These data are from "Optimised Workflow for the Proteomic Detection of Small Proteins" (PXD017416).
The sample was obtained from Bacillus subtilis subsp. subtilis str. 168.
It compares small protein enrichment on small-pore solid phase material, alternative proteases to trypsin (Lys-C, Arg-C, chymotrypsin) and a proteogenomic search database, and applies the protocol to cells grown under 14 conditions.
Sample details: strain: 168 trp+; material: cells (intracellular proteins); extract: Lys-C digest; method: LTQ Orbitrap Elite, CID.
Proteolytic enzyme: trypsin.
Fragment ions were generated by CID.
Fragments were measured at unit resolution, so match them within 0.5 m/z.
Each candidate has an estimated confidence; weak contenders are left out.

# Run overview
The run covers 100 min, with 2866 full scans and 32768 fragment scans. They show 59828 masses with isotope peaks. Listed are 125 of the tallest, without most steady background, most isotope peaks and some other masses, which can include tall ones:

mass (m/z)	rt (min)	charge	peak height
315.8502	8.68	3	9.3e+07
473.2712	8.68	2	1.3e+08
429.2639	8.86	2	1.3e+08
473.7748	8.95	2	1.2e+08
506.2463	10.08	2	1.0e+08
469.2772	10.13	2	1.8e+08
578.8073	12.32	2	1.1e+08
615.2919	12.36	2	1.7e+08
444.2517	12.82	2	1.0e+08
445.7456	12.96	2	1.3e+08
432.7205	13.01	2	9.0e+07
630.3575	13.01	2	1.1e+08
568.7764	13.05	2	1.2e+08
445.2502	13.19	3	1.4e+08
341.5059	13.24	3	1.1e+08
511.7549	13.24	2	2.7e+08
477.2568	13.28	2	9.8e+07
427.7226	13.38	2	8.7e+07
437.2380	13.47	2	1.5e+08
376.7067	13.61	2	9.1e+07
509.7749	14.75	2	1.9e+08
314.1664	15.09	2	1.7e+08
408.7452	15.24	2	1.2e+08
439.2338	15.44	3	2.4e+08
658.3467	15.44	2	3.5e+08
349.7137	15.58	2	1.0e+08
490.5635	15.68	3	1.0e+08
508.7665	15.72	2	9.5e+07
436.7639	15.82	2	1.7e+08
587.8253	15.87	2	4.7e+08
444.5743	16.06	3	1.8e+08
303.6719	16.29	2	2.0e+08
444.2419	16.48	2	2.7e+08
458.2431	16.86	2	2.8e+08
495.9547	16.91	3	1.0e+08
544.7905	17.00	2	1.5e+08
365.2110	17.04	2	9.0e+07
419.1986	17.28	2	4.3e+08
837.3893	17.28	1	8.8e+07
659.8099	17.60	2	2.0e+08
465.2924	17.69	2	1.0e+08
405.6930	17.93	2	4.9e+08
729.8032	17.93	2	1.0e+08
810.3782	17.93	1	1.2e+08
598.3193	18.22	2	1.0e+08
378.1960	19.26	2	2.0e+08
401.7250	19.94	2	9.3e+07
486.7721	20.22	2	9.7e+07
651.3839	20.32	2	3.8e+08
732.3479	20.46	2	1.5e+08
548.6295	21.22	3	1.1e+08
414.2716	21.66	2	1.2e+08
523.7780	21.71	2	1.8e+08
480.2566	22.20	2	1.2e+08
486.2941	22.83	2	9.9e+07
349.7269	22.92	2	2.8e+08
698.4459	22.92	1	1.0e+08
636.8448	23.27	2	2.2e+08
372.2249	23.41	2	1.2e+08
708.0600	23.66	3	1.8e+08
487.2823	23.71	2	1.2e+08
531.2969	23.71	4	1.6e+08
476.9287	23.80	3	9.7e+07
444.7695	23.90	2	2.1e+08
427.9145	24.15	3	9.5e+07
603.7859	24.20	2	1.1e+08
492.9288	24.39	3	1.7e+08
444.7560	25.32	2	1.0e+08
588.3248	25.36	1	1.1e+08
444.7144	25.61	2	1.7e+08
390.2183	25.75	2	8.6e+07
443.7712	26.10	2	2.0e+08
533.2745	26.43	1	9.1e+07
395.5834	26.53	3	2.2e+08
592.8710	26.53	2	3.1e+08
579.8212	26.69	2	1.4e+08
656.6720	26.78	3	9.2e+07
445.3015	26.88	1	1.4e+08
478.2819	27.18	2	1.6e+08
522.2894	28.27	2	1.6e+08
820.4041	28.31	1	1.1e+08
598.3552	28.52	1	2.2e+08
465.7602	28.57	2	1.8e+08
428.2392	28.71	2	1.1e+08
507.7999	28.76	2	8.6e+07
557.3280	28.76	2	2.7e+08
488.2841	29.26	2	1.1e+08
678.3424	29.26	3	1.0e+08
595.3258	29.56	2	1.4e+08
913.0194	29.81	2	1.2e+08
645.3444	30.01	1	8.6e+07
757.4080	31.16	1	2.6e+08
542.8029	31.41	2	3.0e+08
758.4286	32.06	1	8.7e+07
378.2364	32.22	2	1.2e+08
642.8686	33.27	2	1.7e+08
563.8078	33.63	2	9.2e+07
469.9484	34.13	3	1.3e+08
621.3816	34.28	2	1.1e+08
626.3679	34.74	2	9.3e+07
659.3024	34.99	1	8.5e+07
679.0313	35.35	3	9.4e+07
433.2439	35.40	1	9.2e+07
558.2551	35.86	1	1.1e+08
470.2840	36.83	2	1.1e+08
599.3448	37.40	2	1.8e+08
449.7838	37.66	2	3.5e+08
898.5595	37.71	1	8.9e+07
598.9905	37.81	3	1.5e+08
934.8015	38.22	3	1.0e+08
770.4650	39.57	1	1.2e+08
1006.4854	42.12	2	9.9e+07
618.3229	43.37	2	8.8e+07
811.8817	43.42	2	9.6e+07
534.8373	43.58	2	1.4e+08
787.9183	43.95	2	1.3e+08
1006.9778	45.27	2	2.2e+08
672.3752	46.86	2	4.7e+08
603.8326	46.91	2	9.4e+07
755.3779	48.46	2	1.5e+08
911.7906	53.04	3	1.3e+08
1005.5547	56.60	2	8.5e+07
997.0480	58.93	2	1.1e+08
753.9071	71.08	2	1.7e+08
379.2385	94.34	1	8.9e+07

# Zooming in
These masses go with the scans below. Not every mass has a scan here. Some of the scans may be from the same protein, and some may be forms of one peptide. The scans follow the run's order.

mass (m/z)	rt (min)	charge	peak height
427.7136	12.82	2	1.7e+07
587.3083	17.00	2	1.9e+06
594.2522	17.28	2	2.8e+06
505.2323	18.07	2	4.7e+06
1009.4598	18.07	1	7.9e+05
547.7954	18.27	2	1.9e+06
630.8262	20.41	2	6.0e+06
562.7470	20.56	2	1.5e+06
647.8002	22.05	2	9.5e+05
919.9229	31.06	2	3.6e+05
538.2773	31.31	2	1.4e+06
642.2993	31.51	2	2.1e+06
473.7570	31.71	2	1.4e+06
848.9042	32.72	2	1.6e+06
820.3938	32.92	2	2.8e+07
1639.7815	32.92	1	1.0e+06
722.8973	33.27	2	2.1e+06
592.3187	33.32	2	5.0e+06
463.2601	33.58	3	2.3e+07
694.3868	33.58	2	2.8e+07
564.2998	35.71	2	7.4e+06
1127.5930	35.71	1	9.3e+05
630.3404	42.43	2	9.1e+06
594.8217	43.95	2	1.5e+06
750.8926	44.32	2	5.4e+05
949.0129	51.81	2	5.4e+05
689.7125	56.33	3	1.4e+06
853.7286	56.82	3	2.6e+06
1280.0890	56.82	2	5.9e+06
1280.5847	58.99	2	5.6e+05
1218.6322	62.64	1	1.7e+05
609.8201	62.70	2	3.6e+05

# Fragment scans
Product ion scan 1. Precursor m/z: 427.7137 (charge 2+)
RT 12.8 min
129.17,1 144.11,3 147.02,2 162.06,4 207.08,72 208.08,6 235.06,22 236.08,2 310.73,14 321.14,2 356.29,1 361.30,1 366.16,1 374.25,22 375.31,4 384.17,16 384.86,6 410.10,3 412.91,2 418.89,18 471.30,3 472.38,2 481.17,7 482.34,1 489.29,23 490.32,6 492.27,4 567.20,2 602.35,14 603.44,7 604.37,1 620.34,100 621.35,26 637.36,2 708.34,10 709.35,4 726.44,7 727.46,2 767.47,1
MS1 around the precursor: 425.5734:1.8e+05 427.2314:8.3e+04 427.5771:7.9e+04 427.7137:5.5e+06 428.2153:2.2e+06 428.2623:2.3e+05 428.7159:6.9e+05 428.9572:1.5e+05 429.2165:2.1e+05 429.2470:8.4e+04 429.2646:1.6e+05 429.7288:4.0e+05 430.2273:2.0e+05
Sequences that fit:
- SFMDRAK (secure)
Fragment annotation: 147.02 y1 | 207.08 a2 | 235.06 b2 | 310.73 y5^2 | 356.29 y3-H2O | 366.16 b3 | 374.25 y3 | 375.31 y3+i | 384.17 y6^2 | 418.89 precursor-H2O^2 | 471.30 y4-H2O | 481.17 b4 | 482.34 b4+i | 489.29 y4 | 490.32 y4+i | 602.35 y5-H2O | 603.44 y5-H2O+i | 620.34 y5 | 621.35 y5+i | 637.36 b5 | 708.34 b6 | 709.35 b6+i

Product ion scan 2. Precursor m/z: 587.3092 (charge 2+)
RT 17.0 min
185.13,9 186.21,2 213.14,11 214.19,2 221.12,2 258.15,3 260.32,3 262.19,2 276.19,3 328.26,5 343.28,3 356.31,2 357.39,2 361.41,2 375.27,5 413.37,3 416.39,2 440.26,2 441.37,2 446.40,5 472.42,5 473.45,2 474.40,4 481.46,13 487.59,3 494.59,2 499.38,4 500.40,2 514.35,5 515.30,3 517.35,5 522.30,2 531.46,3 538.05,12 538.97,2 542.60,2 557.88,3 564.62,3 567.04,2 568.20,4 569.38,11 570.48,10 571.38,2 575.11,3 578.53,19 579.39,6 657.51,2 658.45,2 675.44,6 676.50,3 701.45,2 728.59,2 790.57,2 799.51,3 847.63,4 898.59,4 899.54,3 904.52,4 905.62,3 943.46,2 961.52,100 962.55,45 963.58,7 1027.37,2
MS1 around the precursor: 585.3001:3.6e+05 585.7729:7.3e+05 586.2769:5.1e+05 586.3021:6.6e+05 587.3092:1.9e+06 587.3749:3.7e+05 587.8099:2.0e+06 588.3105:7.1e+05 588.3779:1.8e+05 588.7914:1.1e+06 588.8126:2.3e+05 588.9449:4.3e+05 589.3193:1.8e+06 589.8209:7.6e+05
Sequences that fit:
- VIGGGDSAAAVEK (secure)
Fragment annotation: 185.13 a2 | 213.14 b2 | 258.15 y2-H2O | 276.19 y2 | 356.31 a5 | 375.27 y3 | 446.40 y4 | 481.46 y11^2 | 517.35 y5 | 538.05 y12^2 | 578.53 precursor-H2O^2 | 658.45 y7-NH3 | 675.44 y7 | 676.50 y7+i | 790.57 y8 | 799.51 b10 | 847.63 y9 | 898.59 b11 | 899.54 b11+i | 904.52 y10 | 905.62 y10+i | 961.52 y11 | 962.55 y11+i

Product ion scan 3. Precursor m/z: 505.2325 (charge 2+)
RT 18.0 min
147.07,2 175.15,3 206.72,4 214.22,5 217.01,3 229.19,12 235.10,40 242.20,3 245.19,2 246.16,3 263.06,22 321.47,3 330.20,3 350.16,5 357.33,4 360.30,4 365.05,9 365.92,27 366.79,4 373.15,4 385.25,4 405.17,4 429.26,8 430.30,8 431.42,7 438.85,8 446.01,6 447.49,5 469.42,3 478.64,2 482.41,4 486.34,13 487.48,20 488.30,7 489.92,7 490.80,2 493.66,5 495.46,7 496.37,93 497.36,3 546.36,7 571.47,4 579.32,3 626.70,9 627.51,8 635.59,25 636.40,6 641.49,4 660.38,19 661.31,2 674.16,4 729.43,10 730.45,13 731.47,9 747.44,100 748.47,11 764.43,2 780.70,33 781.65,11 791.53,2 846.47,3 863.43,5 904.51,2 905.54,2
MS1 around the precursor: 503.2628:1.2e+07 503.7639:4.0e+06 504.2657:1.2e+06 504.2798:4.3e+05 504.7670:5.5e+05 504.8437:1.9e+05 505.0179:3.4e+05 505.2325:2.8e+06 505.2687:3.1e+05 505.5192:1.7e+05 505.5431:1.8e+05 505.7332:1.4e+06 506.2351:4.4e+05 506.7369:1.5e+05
Sequences that fit:
- DFSNDANVK (secure)
Fragment annotation: 229.19 y2-NH3 | 235.10 a2 | 245.19 b2-H2O | 263.06 b2 | 350.16 b3 | 360.30 y3 | 496.37 precursor-H2O^2 | 546.36 y5 | 579.32 b5 | 660.38 y6 | 661.31 y6+i | 729.43 y7-H2O | 730.45 y7-NH3 | 747.44 y7 | 748.47 y7+i | 764.43 b7 | 846.47 b8-NH3 | 863.43 b8

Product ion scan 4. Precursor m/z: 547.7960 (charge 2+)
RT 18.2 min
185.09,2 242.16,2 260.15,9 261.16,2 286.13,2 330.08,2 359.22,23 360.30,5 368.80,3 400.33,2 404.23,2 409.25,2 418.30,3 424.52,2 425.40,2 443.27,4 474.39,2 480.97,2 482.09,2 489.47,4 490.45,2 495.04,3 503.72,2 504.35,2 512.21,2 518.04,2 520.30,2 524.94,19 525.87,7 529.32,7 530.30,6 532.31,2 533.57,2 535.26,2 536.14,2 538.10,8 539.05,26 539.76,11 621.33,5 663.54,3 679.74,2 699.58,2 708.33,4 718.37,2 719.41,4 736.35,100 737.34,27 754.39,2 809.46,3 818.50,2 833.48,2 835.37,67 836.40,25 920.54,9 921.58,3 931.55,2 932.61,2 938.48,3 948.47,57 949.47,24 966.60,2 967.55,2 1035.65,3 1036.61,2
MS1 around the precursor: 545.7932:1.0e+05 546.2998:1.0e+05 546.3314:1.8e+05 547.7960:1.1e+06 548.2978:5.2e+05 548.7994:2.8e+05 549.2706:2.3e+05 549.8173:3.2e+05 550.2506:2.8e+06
Sequences that fit:
- RETYADVIK (secure)
Fragment annotation: 260.15 y2 | 359.22 y3 or a3 | 532.31 b4-H2O | 539.05 precursor-H2O^2 | 539.76 precursor-NH3^2 | 621.33 b5 | 719.41 b6-NH3 | 736.35 b6 | 737.34 b6+i | 809.46 y7 | 818.50 b7-NH3 | 835.37 b7 | 836.40 b7+i | 920.54 y8-H2O or a8 | 931.55 b8-NH3 | 932.61 b8-NH3+i | 938.48 y8 | 948.47 b8 | 949.47 b8+i

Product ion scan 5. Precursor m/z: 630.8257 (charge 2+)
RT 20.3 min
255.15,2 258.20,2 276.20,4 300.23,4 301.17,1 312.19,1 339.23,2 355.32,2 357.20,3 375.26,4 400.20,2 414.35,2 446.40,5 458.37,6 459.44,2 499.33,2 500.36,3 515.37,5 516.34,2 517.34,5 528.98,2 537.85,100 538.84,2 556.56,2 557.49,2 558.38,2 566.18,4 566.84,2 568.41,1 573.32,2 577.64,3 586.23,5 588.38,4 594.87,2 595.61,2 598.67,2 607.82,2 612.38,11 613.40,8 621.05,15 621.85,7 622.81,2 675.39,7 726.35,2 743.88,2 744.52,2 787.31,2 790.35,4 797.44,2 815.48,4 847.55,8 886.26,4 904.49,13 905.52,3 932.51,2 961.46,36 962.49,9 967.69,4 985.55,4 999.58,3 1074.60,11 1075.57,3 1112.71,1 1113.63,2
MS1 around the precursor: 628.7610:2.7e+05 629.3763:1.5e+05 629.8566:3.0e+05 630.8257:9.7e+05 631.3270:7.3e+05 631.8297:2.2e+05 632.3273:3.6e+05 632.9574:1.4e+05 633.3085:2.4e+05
Relative to scan 2, this peptide measures about 87.03 Da heavier. The peaks in common include that scan's y4, y5, y7, y8, y9, y10, y11 and y12^2. Shifted by that mass: that scan's b2 to 300.23 (b3 here), b11 to 985.55 (b12 here).
Sequences that fit:
- SVIGGGDSAAAVEK (secure)
Fragment annotation: 258.20 y2-H2O | 276.20 y2 | 300.23 b3 | 375.26 y3 | 446.40 y4 | 500.36 y5-NH3 | 517.34 y5 | 537.85 y12^2 | 586.23 b7 | 588.38 y6 | 675.39 y7 | 726.35 b9-H2O | 790.35 y8 | 797.44 b10-H2O | 815.48 b10 | 847.55 y9 | 904.49 y10 | 905.52 y10+i | 961.46 y11 | 962.49 y11+i | 985.55 b12 | 1074.60 y12 | 1075.57 y12+i

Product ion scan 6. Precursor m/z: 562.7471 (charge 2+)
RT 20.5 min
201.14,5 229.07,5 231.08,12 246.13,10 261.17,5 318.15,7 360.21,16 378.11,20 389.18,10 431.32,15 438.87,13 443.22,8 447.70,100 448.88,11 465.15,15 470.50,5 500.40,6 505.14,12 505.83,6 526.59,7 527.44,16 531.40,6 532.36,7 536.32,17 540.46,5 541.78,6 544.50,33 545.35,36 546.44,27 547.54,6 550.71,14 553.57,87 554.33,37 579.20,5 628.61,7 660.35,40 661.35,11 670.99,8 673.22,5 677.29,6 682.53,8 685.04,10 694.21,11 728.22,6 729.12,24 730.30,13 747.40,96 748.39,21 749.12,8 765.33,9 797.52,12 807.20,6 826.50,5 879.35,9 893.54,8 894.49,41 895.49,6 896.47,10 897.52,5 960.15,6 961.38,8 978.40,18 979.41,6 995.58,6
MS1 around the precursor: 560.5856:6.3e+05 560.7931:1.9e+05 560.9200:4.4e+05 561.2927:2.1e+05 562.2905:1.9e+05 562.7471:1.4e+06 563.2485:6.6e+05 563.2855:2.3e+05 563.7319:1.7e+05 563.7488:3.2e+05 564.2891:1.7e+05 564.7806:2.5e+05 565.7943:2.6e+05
Compared with scan 3, this peptide measures about 115.03 Da heavier. Shared peaks include scan 3's y3, y6 and y7. Shifted by that mass: scan 3's b2 to 378.11 (b3 here), b3 to 465.15 (b4 here), b5 to 694.21 (b6 here), b7 to 879.35 (b8 here), b8 to 978.40 (b9 here).
Sequences that fit:
- DDFSNDANVK (secure)
Fragment annotation: 231.08 b2 | 246.13 y2 | 360.21 y3 | 378.11 b3 | 431.32 y4 | 438.87 y8-H2O^2 | 447.70 y8^2 | 465.15 b4 | 553.57 precursor-H2O^2 | 579.20 b5 | 660.35 y6 | 661.35 y6+i | 677.29 b6-NH3 | 694.21 b6 | 747.40 y7 | 748.39 y7+i | 765.33 b7 | 879.35 b8 | 894.49 y8 | 895.49 y8+i | 961.38 b9-NH3 | 978.40 b9 | 979.41 b9+i

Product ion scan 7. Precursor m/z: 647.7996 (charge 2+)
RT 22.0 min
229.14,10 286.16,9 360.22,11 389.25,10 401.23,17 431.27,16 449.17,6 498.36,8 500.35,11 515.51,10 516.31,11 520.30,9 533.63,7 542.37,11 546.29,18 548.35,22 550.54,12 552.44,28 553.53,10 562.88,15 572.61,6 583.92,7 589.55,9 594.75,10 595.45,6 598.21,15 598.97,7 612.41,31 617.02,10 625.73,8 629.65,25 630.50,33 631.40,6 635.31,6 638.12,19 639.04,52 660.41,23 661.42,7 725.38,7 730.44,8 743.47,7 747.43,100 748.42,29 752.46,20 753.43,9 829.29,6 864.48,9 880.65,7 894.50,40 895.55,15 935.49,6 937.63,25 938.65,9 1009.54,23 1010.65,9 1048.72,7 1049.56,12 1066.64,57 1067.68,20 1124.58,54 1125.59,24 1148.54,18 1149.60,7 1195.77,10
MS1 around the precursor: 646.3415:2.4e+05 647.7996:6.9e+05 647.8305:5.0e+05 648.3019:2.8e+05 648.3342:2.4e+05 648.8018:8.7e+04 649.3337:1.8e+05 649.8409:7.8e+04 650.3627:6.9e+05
Against scan 6, the neutral mass is about 170.11 Da heavier. Shared peaks include scan 6's y3, y4, y6, y7 and y8. Shifted by that mass: scan 6's b2 to 401.23 (b4 here), b3 to 548.35 (b5 here), b4 to 635.31 (b6 here), b6 to 864.48 (b8 here), b7 to 935.49 (b9 here).
Sequences that fit:
- VADDFSNDANVK (secure)
Fragment annotation: 229.14 y2-NH3 | 286.16 b3 | 360.22 y3 | 401.23 b4 | 431.27 y4 | 520.30 a5 | 546.29 y5 | 548.35 b5 | 562.88 y10^2 | 635.31 b6 | 639.04 precursor-H2O^2 | 660.41 y6 | 661.42 y6+i | 730.44 y7-NH3 | 747.43 y7 | 748.42 y7+i | 864.48 b8 | 894.50 y8 | 895.55 y8+i | 935.49 b9 | 1009.54 y9 | 1010.65 y9+i | 1049.56 b10 | 1124.58 y10 | 1125.59 y10+i | 1148.54 b11 | 1149.60 b11+i

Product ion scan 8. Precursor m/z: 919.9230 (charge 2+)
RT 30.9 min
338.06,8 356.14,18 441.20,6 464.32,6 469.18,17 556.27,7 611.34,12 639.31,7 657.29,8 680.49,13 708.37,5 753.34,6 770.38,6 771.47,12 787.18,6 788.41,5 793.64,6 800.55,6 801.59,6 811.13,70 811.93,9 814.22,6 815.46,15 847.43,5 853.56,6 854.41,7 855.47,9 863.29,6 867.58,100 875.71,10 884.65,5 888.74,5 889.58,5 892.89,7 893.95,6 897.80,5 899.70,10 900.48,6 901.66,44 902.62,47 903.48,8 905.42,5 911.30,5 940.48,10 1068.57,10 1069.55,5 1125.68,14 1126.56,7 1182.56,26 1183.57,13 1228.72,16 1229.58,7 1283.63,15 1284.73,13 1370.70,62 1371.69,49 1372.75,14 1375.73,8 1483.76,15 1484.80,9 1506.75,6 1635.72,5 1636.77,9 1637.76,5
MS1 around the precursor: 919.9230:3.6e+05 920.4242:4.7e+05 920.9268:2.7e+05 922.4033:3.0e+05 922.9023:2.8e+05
Sequences that fit:
- MSHISTGGGASLEFMEGK (secure)
Fragment annotation: 338.06 b3-H2O | 356.14 b3 | 441.20 a4 | 464.32 y4 | 469.18 b4 | 556.27 b5 | 611.34 y5 | 639.31 b6-H2O | 657.29 b6 | 753.34 b8-H2O | 771.47 b8 | 811.13 y16^2 | 853.56 y7 | 854.41 y17^2 | 940.48 y8 | 1068.57 y10 | 1069.55 y10+i | 1125.68 y11 | 1126.56 y11+i | 1182.56 y12 | 1183.57 y12+i | 1228.72 b13 | 1229.58 b13+i | 1283.63 y13 | 1284.73 y13+i | 1370.70 y14 | 1371.69 y14+i | 1375.73 b14 | 1483.76 y15 | 1484.80 y15+i | 1506.75 b15 | 1635.72 b16

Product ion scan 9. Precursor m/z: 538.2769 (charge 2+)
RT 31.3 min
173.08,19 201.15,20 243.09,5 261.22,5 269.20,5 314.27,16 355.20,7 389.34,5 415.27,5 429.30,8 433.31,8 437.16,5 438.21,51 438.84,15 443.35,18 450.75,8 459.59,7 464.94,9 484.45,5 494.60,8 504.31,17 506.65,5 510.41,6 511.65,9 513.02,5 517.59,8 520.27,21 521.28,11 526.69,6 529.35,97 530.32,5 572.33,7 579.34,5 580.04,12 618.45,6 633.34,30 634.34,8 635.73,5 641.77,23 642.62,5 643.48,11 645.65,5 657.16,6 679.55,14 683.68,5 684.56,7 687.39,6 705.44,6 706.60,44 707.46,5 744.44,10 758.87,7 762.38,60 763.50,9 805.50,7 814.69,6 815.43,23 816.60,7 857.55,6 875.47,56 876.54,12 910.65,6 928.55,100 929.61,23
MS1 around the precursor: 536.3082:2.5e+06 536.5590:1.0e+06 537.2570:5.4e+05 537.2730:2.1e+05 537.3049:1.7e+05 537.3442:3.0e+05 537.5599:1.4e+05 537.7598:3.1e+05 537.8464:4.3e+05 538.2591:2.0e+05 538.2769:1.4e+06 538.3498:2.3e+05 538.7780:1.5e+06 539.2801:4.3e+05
Sequences that fit:
- SLLEEDKIE (secure)
Fragment annotation: 173.08 a2 | 201.15 b2 | 243.09 y2-H2O | 261.22 y2 | 314.27 b3 | 389.34 y3 | 415.27 a4 | 438.21 y7^2 | 443.35 b4 | 464.94 b8^2 | 504.31 y4 | 529.35 precursor-H2O^2 | 572.33 b5 | 633.34 y5 | 634.34 y5+i | 687.39 b6 | 744.44 y6-H2O | 762.38 y6 | 763.50 y6+i | 815.43 b7 | 816.60 b7+i | 857.55 y7-H2O | 875.47 y7 | 876.54 y7+i | 928.55 b8 | 929.61 b8+i

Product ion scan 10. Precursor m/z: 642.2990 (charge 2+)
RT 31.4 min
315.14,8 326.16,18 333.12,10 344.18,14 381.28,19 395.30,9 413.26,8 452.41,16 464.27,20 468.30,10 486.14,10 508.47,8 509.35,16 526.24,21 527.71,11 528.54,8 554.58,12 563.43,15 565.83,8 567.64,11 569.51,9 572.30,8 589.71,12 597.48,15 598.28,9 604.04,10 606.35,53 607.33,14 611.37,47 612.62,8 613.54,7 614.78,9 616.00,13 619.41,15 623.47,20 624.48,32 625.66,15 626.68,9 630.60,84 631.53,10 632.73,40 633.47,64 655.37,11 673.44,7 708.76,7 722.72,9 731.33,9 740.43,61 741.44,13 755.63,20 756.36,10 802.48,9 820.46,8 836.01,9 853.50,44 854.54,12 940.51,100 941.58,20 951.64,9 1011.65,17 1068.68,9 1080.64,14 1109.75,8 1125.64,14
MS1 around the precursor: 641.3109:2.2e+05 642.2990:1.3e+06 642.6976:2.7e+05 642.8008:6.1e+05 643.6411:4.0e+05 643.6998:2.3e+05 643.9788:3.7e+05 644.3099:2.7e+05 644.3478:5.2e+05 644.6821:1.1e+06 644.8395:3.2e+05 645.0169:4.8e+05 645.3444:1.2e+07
Against scan 8, the neutral mass is about 555.25 Da lighter. The peaks in common include that scan's y4, y5, y7, y8, y10 and y11. Moved by the same mass: that scan's b13 to 673.44 (b8 here), b14 to 820.46 (b9 here), b15 to 951.64 (b10 here), b16 to 1080.64 (b11 here).
Sequences that fit:
- TGGGASLEFMEGK (secure)
Fragment annotation: 315.14 y3-H2O | 326.16 b5-H2O | 333.12 y3 | 344.18 b5 | 413.26 b6-H2O | 464.27 y4 | 563.43 y11^2 | 611.37 y5 | 633.47 precursor-H2O^2 | 655.37 b8-H2O | 673.44 b8 | 740.43 y6 | 741.44 y6+i | 802.48 b9-H2O | 820.46 b9 | 853.50 y7 | 854.54 y7+i | 940.51 y8 | 941.58 y8+i | 951.64 b10 | 1011.65 y9 | 1068.68 y10 | 1080.64 b11 | 1125.64 y11

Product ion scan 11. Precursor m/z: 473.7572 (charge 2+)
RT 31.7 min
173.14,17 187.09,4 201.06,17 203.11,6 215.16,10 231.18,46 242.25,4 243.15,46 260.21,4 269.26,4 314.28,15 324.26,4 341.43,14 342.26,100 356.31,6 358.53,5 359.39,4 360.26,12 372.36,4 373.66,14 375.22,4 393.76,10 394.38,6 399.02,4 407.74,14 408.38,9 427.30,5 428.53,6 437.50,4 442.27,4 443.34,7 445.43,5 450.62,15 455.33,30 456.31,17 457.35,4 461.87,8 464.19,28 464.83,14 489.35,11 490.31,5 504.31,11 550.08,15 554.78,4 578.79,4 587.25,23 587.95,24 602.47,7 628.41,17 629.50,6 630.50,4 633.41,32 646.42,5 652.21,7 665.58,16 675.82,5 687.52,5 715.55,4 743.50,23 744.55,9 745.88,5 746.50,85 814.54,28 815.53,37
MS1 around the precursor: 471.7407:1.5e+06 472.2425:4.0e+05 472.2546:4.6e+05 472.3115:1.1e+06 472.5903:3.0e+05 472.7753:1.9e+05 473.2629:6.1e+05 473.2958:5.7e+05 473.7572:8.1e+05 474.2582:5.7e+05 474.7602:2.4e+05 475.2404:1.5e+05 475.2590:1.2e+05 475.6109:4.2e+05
Against scan 9, the neutral mass is about 129.04 Da lighter. Shared peaks include that scan's b2, b3, b4, b6 and b7. Moved by the same mass: that scan's y3 to 260.21 (y2 here), y4 to 375.22 (y3 here), y5 to 504.31 (y4 here), y6 to 633.41 (y5 here), y7 to 746.50 (y6 here).
Sequences that fit:
- SLLEEDKI (secure)
Fragment annotation: 173.14 a2 | 201.06 b2 | 242.25 y2-H2O | 260.21 y2 | 314.28 b3 | 375.22 y3 | 408.38 b7^2 | 443.34 b4 | 464.83 precursor-H2O^2 | 504.31 y4 | 633.41 y5 | 687.52 b6 | 746.50 y6 | 815.53 b7

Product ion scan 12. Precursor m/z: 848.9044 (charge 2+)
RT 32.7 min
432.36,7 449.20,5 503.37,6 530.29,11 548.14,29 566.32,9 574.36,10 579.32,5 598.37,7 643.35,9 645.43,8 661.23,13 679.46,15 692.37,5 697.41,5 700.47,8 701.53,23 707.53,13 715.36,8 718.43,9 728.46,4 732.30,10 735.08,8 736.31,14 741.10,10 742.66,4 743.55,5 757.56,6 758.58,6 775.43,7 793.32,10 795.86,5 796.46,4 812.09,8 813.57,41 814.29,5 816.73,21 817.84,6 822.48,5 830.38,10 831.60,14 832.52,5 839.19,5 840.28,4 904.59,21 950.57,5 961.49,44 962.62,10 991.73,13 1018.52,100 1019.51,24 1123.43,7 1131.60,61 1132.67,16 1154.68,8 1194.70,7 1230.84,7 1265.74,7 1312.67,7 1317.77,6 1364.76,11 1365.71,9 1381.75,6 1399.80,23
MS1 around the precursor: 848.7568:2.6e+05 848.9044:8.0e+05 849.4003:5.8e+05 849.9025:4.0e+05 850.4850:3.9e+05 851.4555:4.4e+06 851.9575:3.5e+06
Sequences that fit:
- DTYSVIGGGDSAAAVE(+57.02)K (favoured)
- DTYSVIGGGDSAAAVEK(+57.02) (outside chance)
The fragments leave the site open.
Fragment annotation, taking the likeliest candidate: 432.36 y3 | 449.20 b4-H2O | 503.37 y4 | 548.14 b5-H2O | 566.32 b5 | 574.36 y5 | 645.43 y6 | 661.23 b6-H2O | 679.46 b6 | 715.36 y7-NH3 | 718.43 b7-H2O | 732.30 y7 | 736.31 b7 | 741.10 y15^2 | 775.43 b8-H2O | 793.32 b8 | 822.48 a9 | 830.38 y8-NH3 | 904.59 y9 | 961.49 y10 | 962.62 y10+i | 1018.52 y11 | 1019.51 y11+i | 1123.43 b12 | 1131.60 y12 | 1132.67 y12+i | 1194.70 b13 | 1230.84 y13 | 1265.74 b14 | 1317.77 y14 | 1364.76 b15 | 1365.71 b15+i

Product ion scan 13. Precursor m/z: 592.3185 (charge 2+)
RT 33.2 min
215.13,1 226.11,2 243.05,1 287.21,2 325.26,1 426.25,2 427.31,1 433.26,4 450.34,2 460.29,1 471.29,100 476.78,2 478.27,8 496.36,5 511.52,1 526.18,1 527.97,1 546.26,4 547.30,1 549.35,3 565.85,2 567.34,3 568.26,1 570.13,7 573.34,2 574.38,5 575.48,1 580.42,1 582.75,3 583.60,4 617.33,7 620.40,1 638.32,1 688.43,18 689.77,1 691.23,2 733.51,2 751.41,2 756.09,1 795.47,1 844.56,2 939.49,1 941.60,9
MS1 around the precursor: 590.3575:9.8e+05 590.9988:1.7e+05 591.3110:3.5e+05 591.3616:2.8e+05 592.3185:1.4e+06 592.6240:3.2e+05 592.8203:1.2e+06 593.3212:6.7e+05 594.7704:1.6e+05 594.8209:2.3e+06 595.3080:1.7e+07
Sequences that fit:
- ELPGVAALND(+57.02)K (favoured)
Fragment annotation: 433.26 y3 | 471.29 y9^2 | 478.27 b5-H2O | 496.36 b5 | 546.26 y4 | 547.30 y4+i | 549.35 b6-H2O | 567.34 b6 | 568.26 b6+i | 583.60 precursor-H2O^2 | 617.33 y5 | 688.43 y6 | 844.56 y8 | 941.60 y9

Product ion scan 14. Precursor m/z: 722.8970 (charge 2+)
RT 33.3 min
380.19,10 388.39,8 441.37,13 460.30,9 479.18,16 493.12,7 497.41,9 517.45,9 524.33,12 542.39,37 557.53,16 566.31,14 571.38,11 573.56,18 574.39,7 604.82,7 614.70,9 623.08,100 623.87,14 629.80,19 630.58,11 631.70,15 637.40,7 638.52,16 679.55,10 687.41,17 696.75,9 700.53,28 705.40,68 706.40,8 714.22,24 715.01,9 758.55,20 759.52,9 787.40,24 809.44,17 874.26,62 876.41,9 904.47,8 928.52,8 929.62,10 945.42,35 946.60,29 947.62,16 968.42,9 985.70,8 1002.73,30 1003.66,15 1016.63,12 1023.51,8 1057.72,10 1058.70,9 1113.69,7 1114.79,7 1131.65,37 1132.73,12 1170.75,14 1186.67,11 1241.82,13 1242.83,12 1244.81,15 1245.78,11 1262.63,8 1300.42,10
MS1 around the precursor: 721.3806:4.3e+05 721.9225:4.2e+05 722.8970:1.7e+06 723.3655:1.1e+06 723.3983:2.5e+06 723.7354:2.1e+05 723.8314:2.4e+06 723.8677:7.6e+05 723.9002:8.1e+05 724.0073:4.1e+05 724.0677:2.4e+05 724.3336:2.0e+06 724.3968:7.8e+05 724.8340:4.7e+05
Sequences that fit: unidentified

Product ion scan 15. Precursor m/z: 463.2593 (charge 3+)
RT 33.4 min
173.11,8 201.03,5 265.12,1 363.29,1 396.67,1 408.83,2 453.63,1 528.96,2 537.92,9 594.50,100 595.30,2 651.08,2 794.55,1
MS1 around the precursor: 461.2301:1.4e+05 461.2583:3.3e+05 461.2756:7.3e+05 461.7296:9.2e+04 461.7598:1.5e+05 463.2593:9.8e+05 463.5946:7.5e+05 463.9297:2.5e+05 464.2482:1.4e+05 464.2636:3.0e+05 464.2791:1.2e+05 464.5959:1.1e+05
Sequences that fit:
- SLLEEDKIELAK (probable)
Fragment annotation: 173.11 a2 | 537.92 y9^2 | 594.50 y10^2

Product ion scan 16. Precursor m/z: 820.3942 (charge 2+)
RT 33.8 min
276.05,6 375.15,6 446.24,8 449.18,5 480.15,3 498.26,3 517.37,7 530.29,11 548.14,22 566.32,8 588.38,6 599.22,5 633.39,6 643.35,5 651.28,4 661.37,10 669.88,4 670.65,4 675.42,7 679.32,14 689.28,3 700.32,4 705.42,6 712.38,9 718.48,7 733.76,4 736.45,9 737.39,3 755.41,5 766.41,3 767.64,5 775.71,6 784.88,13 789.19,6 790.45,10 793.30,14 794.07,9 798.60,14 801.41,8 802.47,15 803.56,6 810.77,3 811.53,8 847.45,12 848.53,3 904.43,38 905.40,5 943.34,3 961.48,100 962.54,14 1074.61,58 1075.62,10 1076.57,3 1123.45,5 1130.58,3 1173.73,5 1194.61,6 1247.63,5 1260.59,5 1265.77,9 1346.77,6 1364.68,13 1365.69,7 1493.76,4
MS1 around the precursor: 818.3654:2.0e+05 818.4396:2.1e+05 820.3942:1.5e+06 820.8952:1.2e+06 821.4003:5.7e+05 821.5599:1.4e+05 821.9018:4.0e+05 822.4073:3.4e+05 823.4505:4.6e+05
Compared with scan 5, the neutral mass is about 379.14 Da heavier. The peaks in common include scan 5's y5, y6, y7, y8, y9, y10, y11 and y12. Shifted by that mass: that scan's b3 to 679.32 (b6 here), b10 to 1194.61 (b13 here), b12 to 1364.68 (b15 here).
Sequences that fit:
- DTYSVIGGGDSAAAVEK (secure)
Fragment annotation: 375.15 y3 | 446.24 y4 | 449.18 b4-H2O | 517.37 y5 | 548.14 b5-H2O | 566.32 b5 | 588.38 y6 | 651.28 a6 | 661.37 b6-H2O | 675.42 y7 | 679.32 b6 | 712.38 y15^2 | 718.48 b7-H2O | 736.45 b7 | 737.39 b7+i | 790.45 y8 | 793.30 b8 | 811.53 precursor-H2O^2 | 847.45 y9 | 848.53 y9+i | 904.43 y10 | 905.40 y10+i | 961.48 y11 | 962.54 y11+i | 1074.61 y12 | 1075.62 y12+i | 1123.45 b12 | 1173.73 y13 | 1194.61 b13 | 1247.63 b14-H2O | 1265.77 b14 | 1346.77 b15-H2O | 1364.68 b15 | 1365.69 b15+i | 1493.76 b16

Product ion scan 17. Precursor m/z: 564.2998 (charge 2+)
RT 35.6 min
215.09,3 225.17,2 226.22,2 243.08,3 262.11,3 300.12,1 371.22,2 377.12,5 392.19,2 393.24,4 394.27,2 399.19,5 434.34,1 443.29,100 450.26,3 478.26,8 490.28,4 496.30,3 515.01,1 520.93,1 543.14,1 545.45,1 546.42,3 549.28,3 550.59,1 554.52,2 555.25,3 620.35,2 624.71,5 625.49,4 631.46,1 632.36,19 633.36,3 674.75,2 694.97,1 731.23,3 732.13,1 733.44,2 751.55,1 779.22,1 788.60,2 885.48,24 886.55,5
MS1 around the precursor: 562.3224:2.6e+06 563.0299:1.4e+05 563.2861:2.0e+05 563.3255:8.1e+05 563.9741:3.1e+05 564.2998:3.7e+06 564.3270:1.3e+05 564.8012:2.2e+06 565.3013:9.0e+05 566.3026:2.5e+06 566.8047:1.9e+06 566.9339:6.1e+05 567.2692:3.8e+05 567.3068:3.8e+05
Sequences that fit:
- ELPGVAALN(+0.98)DK (secure)
Fragment annotation: 215.09 a2 | 243.08 b2 | 262.11 y2 | 377.12 y3 | 443.29 y9^2 | 478.26 b5-H2O | 490.28 y4 | 496.30 b5 | 549.28 b6-H2O | 620.35 b7-H2O | 632.36 y6 | 633.36 y6+i | 733.44 b8-H2O | 885.48 y9 | 886.55 y9+i

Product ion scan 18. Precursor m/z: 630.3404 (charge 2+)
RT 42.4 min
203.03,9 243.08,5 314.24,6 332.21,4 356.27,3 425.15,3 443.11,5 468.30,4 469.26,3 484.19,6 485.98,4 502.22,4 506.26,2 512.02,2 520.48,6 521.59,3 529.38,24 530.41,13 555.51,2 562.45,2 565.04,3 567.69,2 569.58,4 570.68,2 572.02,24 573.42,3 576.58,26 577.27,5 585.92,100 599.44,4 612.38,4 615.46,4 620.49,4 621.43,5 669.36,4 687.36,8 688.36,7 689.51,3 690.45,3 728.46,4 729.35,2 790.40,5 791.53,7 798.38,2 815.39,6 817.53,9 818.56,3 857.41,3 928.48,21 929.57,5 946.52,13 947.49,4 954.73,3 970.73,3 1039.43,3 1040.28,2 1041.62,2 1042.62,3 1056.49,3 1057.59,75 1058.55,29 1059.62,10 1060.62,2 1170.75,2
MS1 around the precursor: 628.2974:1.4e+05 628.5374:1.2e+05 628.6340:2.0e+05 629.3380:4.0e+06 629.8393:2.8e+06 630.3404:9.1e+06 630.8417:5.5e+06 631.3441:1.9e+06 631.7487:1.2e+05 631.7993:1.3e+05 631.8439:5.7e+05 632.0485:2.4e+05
Relative to scan 9, the neutral mass is about 184.13 Da heavier. The peaks in common include scan 9's b3, b6, b7 and b8. Shifted by that mass: scan 9's y3 to 573.42 (y5 here), y5 to 817.53 (y7 here), y6 to 946.52 (y8 here).
Sequences that fit:
- SLLEEDKIELA (secure)
Fragment annotation: 203.03 y2 | 314.24 b3 | 332.21 y3 | 425.15 b4-H2O | 529.38 b9^2 | 573.42 y5 | 585.92 b10^2 | 669.36 b6-H2O | 687.36 b6 | 798.38 b7-NH3 | 815.39 b7 | 817.53 y7 | 818.56 y7+i | 928.48 b8 | 929.57 b8+i | 946.52 y8 | 947.49 y8+i | 1041.62 y9-H2O | 1042.62 y9-NH3 | 1057.59 b9 | 1058.55 b9+i | 1170.75 b10

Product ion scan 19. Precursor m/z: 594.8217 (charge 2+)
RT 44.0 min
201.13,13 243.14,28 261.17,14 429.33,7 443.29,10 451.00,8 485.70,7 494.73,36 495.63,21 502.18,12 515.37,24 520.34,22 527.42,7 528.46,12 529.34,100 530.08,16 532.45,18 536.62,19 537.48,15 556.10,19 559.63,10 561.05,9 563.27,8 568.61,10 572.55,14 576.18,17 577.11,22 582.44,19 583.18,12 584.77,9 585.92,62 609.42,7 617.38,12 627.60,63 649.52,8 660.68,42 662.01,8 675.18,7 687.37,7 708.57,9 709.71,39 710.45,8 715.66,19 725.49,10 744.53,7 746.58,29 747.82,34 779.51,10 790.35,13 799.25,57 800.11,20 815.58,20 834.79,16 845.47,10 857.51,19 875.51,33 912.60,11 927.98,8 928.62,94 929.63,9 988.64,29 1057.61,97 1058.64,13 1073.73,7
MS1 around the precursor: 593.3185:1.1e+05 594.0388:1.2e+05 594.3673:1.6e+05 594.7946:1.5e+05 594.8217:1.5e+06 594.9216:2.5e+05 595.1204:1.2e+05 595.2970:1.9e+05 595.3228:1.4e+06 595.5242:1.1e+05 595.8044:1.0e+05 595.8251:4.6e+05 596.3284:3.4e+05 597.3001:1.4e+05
Against scan 18, the neutral mass is about 71.04 Da lighter. Shared peaks include scan 18's b6, b7, b8, b9 and b9^2. Moved by the same mass: that scan's y3 to 261.17 (y2 here), y7 to 746.58 (y6 here), y8 to 875.51 (y7 here).
Sequences that fit:
- SLLEEDKIEL (secure)
Fragment annotation: 201.13 b2 | 261.17 y2 | 429.33 y7-H2O^2 | 443.29 b4 | 494.73 y8^2 | 529.34 b9^2 | 585.92 precursor-H2O^2 | 617.38 y5 | 687.37 b6 | 746.58 y6 | 815.58 b7 | 857.51 y7-H2O | 875.51 y7 | 928.62 b8 | 929.63 b8+i | 988.64 y8 | 1057.61 b9 | 1058.64 b9+i

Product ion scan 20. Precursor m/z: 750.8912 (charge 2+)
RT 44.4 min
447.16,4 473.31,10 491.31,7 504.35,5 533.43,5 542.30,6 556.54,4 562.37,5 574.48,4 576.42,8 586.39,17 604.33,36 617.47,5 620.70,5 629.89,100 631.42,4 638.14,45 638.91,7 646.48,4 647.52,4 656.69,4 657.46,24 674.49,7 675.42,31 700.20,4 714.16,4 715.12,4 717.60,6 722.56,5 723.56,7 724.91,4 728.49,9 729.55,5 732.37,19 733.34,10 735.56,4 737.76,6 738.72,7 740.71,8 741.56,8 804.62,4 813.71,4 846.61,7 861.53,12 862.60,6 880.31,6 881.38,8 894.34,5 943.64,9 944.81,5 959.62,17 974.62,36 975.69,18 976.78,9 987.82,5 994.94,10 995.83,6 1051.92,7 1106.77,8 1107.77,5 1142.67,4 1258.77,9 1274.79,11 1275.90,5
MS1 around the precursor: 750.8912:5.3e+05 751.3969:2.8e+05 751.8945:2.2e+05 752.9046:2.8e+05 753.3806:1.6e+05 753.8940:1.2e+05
Sequences that fit:
- EIPSDLEAIDIGTK (uncertain)
Fragment annotation: 533.43 y5 | 542.30 b5 | 629.89 y12^2 | 646.48 y6 | 959.62 y9 | 1258.77 y12

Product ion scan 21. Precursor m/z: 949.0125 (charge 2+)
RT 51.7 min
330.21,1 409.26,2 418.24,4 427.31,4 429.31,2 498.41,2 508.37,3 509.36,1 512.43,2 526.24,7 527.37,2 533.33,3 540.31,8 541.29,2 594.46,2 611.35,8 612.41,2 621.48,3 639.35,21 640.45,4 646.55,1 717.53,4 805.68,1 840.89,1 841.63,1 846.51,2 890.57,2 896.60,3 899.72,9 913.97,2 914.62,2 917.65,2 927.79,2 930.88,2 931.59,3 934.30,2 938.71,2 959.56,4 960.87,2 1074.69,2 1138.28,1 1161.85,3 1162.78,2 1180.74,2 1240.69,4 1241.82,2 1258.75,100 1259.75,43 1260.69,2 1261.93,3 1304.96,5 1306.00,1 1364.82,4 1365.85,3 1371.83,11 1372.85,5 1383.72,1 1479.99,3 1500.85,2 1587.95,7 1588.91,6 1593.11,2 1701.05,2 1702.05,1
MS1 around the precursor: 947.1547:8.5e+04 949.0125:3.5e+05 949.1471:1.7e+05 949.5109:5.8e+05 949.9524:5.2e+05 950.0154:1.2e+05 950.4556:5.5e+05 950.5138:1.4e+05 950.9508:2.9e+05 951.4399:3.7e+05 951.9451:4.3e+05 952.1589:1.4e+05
Sequences that fit:
- VPISEIPSDLEAIDIGTK (secure)
Fragment annotation: 418.24 y4 | 508.37 b5-H2O | 509.36 b5-H2O+i | 526.24 b5 | 527.37 b5+i | 533.33 y5 | 611.35 a6 | 621.48 b6-H2O | 639.35 b6 | 640.45 b6+i | 717.53 y7 | 846.51 y8 | 890.57 y17-H2O^2 | 899.72 y17^2 | 959.56 y9 | 1161.85 y11 | 1180.74 b11 | 1240.69 y12-H2O | 1241.82 y12-H2O+i | 1258.75 y12 | 1259.75 y12+i | 1364.82 b13 | 1365.85 b13+i | 1371.83 y13 | 1372.85 y13+i | 1479.99 b14 | 1500.85 y14 | 1587.95 y15 | 1588.91 y15+i

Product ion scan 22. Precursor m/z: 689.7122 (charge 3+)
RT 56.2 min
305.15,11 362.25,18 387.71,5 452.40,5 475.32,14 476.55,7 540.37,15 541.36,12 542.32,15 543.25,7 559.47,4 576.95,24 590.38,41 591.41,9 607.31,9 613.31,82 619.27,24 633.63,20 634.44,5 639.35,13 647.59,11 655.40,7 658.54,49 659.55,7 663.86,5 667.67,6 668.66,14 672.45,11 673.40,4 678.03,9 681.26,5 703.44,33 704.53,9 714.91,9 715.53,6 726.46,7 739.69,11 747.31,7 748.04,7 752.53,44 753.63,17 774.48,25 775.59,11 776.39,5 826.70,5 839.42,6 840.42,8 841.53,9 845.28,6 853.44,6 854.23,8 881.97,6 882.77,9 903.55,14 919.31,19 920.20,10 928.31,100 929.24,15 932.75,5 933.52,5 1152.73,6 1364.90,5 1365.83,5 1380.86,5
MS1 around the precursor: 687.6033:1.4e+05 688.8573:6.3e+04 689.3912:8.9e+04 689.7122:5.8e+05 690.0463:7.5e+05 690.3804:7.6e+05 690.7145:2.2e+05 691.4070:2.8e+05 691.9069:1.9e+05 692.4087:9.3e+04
Sequences that fit: no reliable match

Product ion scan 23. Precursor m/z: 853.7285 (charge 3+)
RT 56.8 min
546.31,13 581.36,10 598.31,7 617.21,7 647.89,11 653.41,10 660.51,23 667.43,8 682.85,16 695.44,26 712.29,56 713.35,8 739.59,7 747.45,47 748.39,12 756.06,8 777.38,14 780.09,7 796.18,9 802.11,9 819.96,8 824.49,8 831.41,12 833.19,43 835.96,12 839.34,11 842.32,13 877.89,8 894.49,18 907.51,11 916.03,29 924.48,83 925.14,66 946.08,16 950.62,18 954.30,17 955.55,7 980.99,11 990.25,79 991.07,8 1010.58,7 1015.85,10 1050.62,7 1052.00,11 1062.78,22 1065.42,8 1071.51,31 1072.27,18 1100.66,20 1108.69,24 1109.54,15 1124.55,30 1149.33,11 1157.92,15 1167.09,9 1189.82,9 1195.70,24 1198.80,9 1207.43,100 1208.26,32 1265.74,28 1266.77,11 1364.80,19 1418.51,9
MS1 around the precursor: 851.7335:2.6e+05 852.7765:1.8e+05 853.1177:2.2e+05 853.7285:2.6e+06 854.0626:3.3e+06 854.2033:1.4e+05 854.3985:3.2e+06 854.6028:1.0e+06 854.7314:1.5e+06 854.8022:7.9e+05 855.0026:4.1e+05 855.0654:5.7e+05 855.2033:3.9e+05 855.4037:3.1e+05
Compared with scan 7, the neutral mass is about 1264.58 Da heavier. Recurring here: that scan's y5, y6, y7, y8 and y10.
Sequences that fit:
- GVNFYMPEDVLVADDFSNDANVK (probable)
Fragment annotation: 546.31 y5 | 581.36 b5 | 598.31 y11^2 | 647.89 y12^2 | 660.51 y6 | 682.85 b12^2 | 695.44 b6-NH3 or y13-H2O^2 | 712.29 b6 | 713.35 b6+i | 747.45 y7 | 748.39 y7+i | 824.49 b15-H2O^2 | 833.19 b15^2 | 894.49 y8 | 924.48 y17^2 | 950.62 b17^2 | 990.25 y18^2 | 1065.42 b19^2 | 1071.51 y19^2 | 1100.66 b20^2 | 1124.55 y10 | 1157.92 b21^2 | 1195.70 y11 | 1207.43 b22^2 | 1265.74 b11 | 1266.77 b11+i | 1364.80 b12

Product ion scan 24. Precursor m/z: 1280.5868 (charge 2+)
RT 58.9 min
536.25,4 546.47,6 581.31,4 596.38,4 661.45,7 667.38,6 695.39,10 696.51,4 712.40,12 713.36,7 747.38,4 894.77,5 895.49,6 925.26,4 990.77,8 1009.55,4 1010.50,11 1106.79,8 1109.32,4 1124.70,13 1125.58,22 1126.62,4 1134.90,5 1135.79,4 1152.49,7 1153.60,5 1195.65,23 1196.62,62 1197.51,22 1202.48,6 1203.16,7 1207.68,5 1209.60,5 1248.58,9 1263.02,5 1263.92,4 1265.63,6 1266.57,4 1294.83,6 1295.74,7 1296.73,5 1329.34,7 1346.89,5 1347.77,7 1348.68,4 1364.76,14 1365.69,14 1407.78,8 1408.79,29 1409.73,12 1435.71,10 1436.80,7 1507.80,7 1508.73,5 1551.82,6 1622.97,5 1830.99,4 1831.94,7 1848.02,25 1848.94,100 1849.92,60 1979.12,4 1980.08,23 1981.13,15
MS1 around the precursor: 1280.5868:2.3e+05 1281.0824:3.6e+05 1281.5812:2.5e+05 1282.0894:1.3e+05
Compared with scan 23, this peptide measures about 1.00 Da heavier. The peaks in common include scan 23's b5, b6, b11, b12 and y5.
Sequences that fit:
- GVNFYMPEDVLVADDFSN(+0.98)DANVK (favoured)
- GVNFYMPEDVLVADDFSNDAN(+0.98)VK (outside chance)
The fragments leave the site open.
Fragment annotation, taking the likeliest candidate: 546.47 y5 | 581.31 b5 | 661.45 y6 | 695.39 b6-NH3 | 696.51 b6-NH3+i | 712.40 b6 | 713.36 b6+i | 895.49 y8 | 990.77 y18^2 | 1010.50 y9 | 1124.70 a10 | 1125.58 y10 | 1126.62 y10+i | 1152.49 b10 | 1153.60 b10+i | 1196.62 y11 | 1197.51 y11+i | 1248.58 b11-NH3 | 1265.63 b11 | 1266.57 b11+i | 1295.74 y12 | 1296.73 y12+i | 1347.77 b12-NH3 | 1348.68 b12-NH3+i | 1364.76 b12 | 1365.69 b12+i | 1407.78 a13 | 1408.79 y13 | 1409.73 y13+i | 1435.71 b13 | 1436.80 b13+i | 1507.80 y14 | 1508.73 y14+i | 1622.97 y15 | 1830.99 y17-H2O | 1831.94 y17-NH3 | 1848.94 y17 | 1849.92 y17+i | 1980.08 y18 | 1981.13 y18+i

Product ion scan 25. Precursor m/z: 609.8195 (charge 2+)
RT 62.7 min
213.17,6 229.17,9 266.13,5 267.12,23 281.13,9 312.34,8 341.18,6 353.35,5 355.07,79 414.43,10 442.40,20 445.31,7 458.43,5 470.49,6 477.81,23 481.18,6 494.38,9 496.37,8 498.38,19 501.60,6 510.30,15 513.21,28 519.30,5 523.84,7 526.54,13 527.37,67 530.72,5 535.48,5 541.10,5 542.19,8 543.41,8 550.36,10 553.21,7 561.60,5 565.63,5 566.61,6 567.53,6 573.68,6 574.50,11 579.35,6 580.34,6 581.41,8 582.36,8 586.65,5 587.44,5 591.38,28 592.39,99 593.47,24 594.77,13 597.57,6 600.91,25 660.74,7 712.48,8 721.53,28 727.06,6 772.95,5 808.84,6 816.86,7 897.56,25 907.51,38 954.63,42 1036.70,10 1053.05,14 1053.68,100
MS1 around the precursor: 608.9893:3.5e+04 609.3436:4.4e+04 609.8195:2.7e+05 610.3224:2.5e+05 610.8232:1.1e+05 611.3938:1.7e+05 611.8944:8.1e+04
Sequences that fit:
- LVVWNGPMGVF (secure)
Fragment annotation: 213.17 b2 | 312.34 b3 | 470.49 a4 | 498.38 b4 | 550.36 y5 | 600.91 precursor-H2O^2 | 721.53 y7 | 897.56 b8 | 907.51 y8 | 954.63 b9 | 1036.70 b10-NH3 | 1053.68 b10

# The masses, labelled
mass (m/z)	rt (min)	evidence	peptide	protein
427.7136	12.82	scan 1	SFMDRAK	pgk
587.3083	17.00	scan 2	VIGGGDSAAAVEK	pgk
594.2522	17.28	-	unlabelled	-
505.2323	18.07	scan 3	DFSNDANVK	pgk
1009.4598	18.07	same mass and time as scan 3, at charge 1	DFSNDANVK	pgk
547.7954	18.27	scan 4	RETYADVIK	pgk
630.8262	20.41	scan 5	SVIGGGDSAAAVEK	pgk
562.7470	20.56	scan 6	DDFSNDANVK	pgk
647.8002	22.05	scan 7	VADDFSNDANVK	pgk
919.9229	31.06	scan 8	MSHISTGGGASLEFMEGK	pgk
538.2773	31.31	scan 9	SLLEEDKIE	pgk
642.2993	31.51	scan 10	TGGGASLEFMEGK	pgk
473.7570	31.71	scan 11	SLLEEDKI	pgk
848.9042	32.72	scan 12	DTYSVIGGGDSAAAVE(+57.02)K (uncertain)	pgk, if the peptide is right
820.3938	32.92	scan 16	DTYSVIGGGDSAAAVEK	pgk
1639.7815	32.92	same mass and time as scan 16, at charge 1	DTYSVIGGGDSAAAVEK	pgk
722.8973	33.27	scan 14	unlabelled	-
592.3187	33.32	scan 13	ELPGVAALND(+57.02)K (uncertain)	pgk, if the peptide is right
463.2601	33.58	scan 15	SLLEEDKIELAK	pgk
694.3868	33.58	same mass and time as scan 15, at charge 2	SLLEEDKIELAK	pgk
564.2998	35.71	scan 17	ELPGVAALN(+0.98)DK	pgk
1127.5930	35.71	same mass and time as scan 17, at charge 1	ELPGVAALN(+0.98)DK	pgk
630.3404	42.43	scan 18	SLLEEDKIELA	pgk
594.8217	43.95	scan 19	SLLEEDKIEL	pgk
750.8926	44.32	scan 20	EIPSDLEAIDIGTK (only a guess)	pgk, if the peptide is right
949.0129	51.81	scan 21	VPISEIPSDLEAIDIGTK	pgk
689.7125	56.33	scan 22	unlabelled	-
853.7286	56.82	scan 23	GVNFYMPEDVLVADDFSNDANVK	pgk
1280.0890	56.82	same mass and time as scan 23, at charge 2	GVNFYMPEDVLVADDFSNDANVK	pgk
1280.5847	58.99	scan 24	GVNFYMPEDVLVADDFSN(+0.98)DANVK (site uncertain)	pgk
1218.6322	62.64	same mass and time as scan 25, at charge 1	LVVWNGPMGVF	pgk
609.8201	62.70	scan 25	LVVWNGPMGVF	pgk

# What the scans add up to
- Scans 1, 2, 3, 4, 5, 6, 7, 8, 9, 10, 11, 15, 16, 17, 18, 19, 21, 23, 24 and 25: 19 peptides of Phosphoglycerate kinase (pgk, P40924). These scans cover residues 236-254, 257-279, 281-298, 300-308, 312-322, 343-359 and 366-394 of its 394 residues. Scans 12, 13 and 20 may belong here too.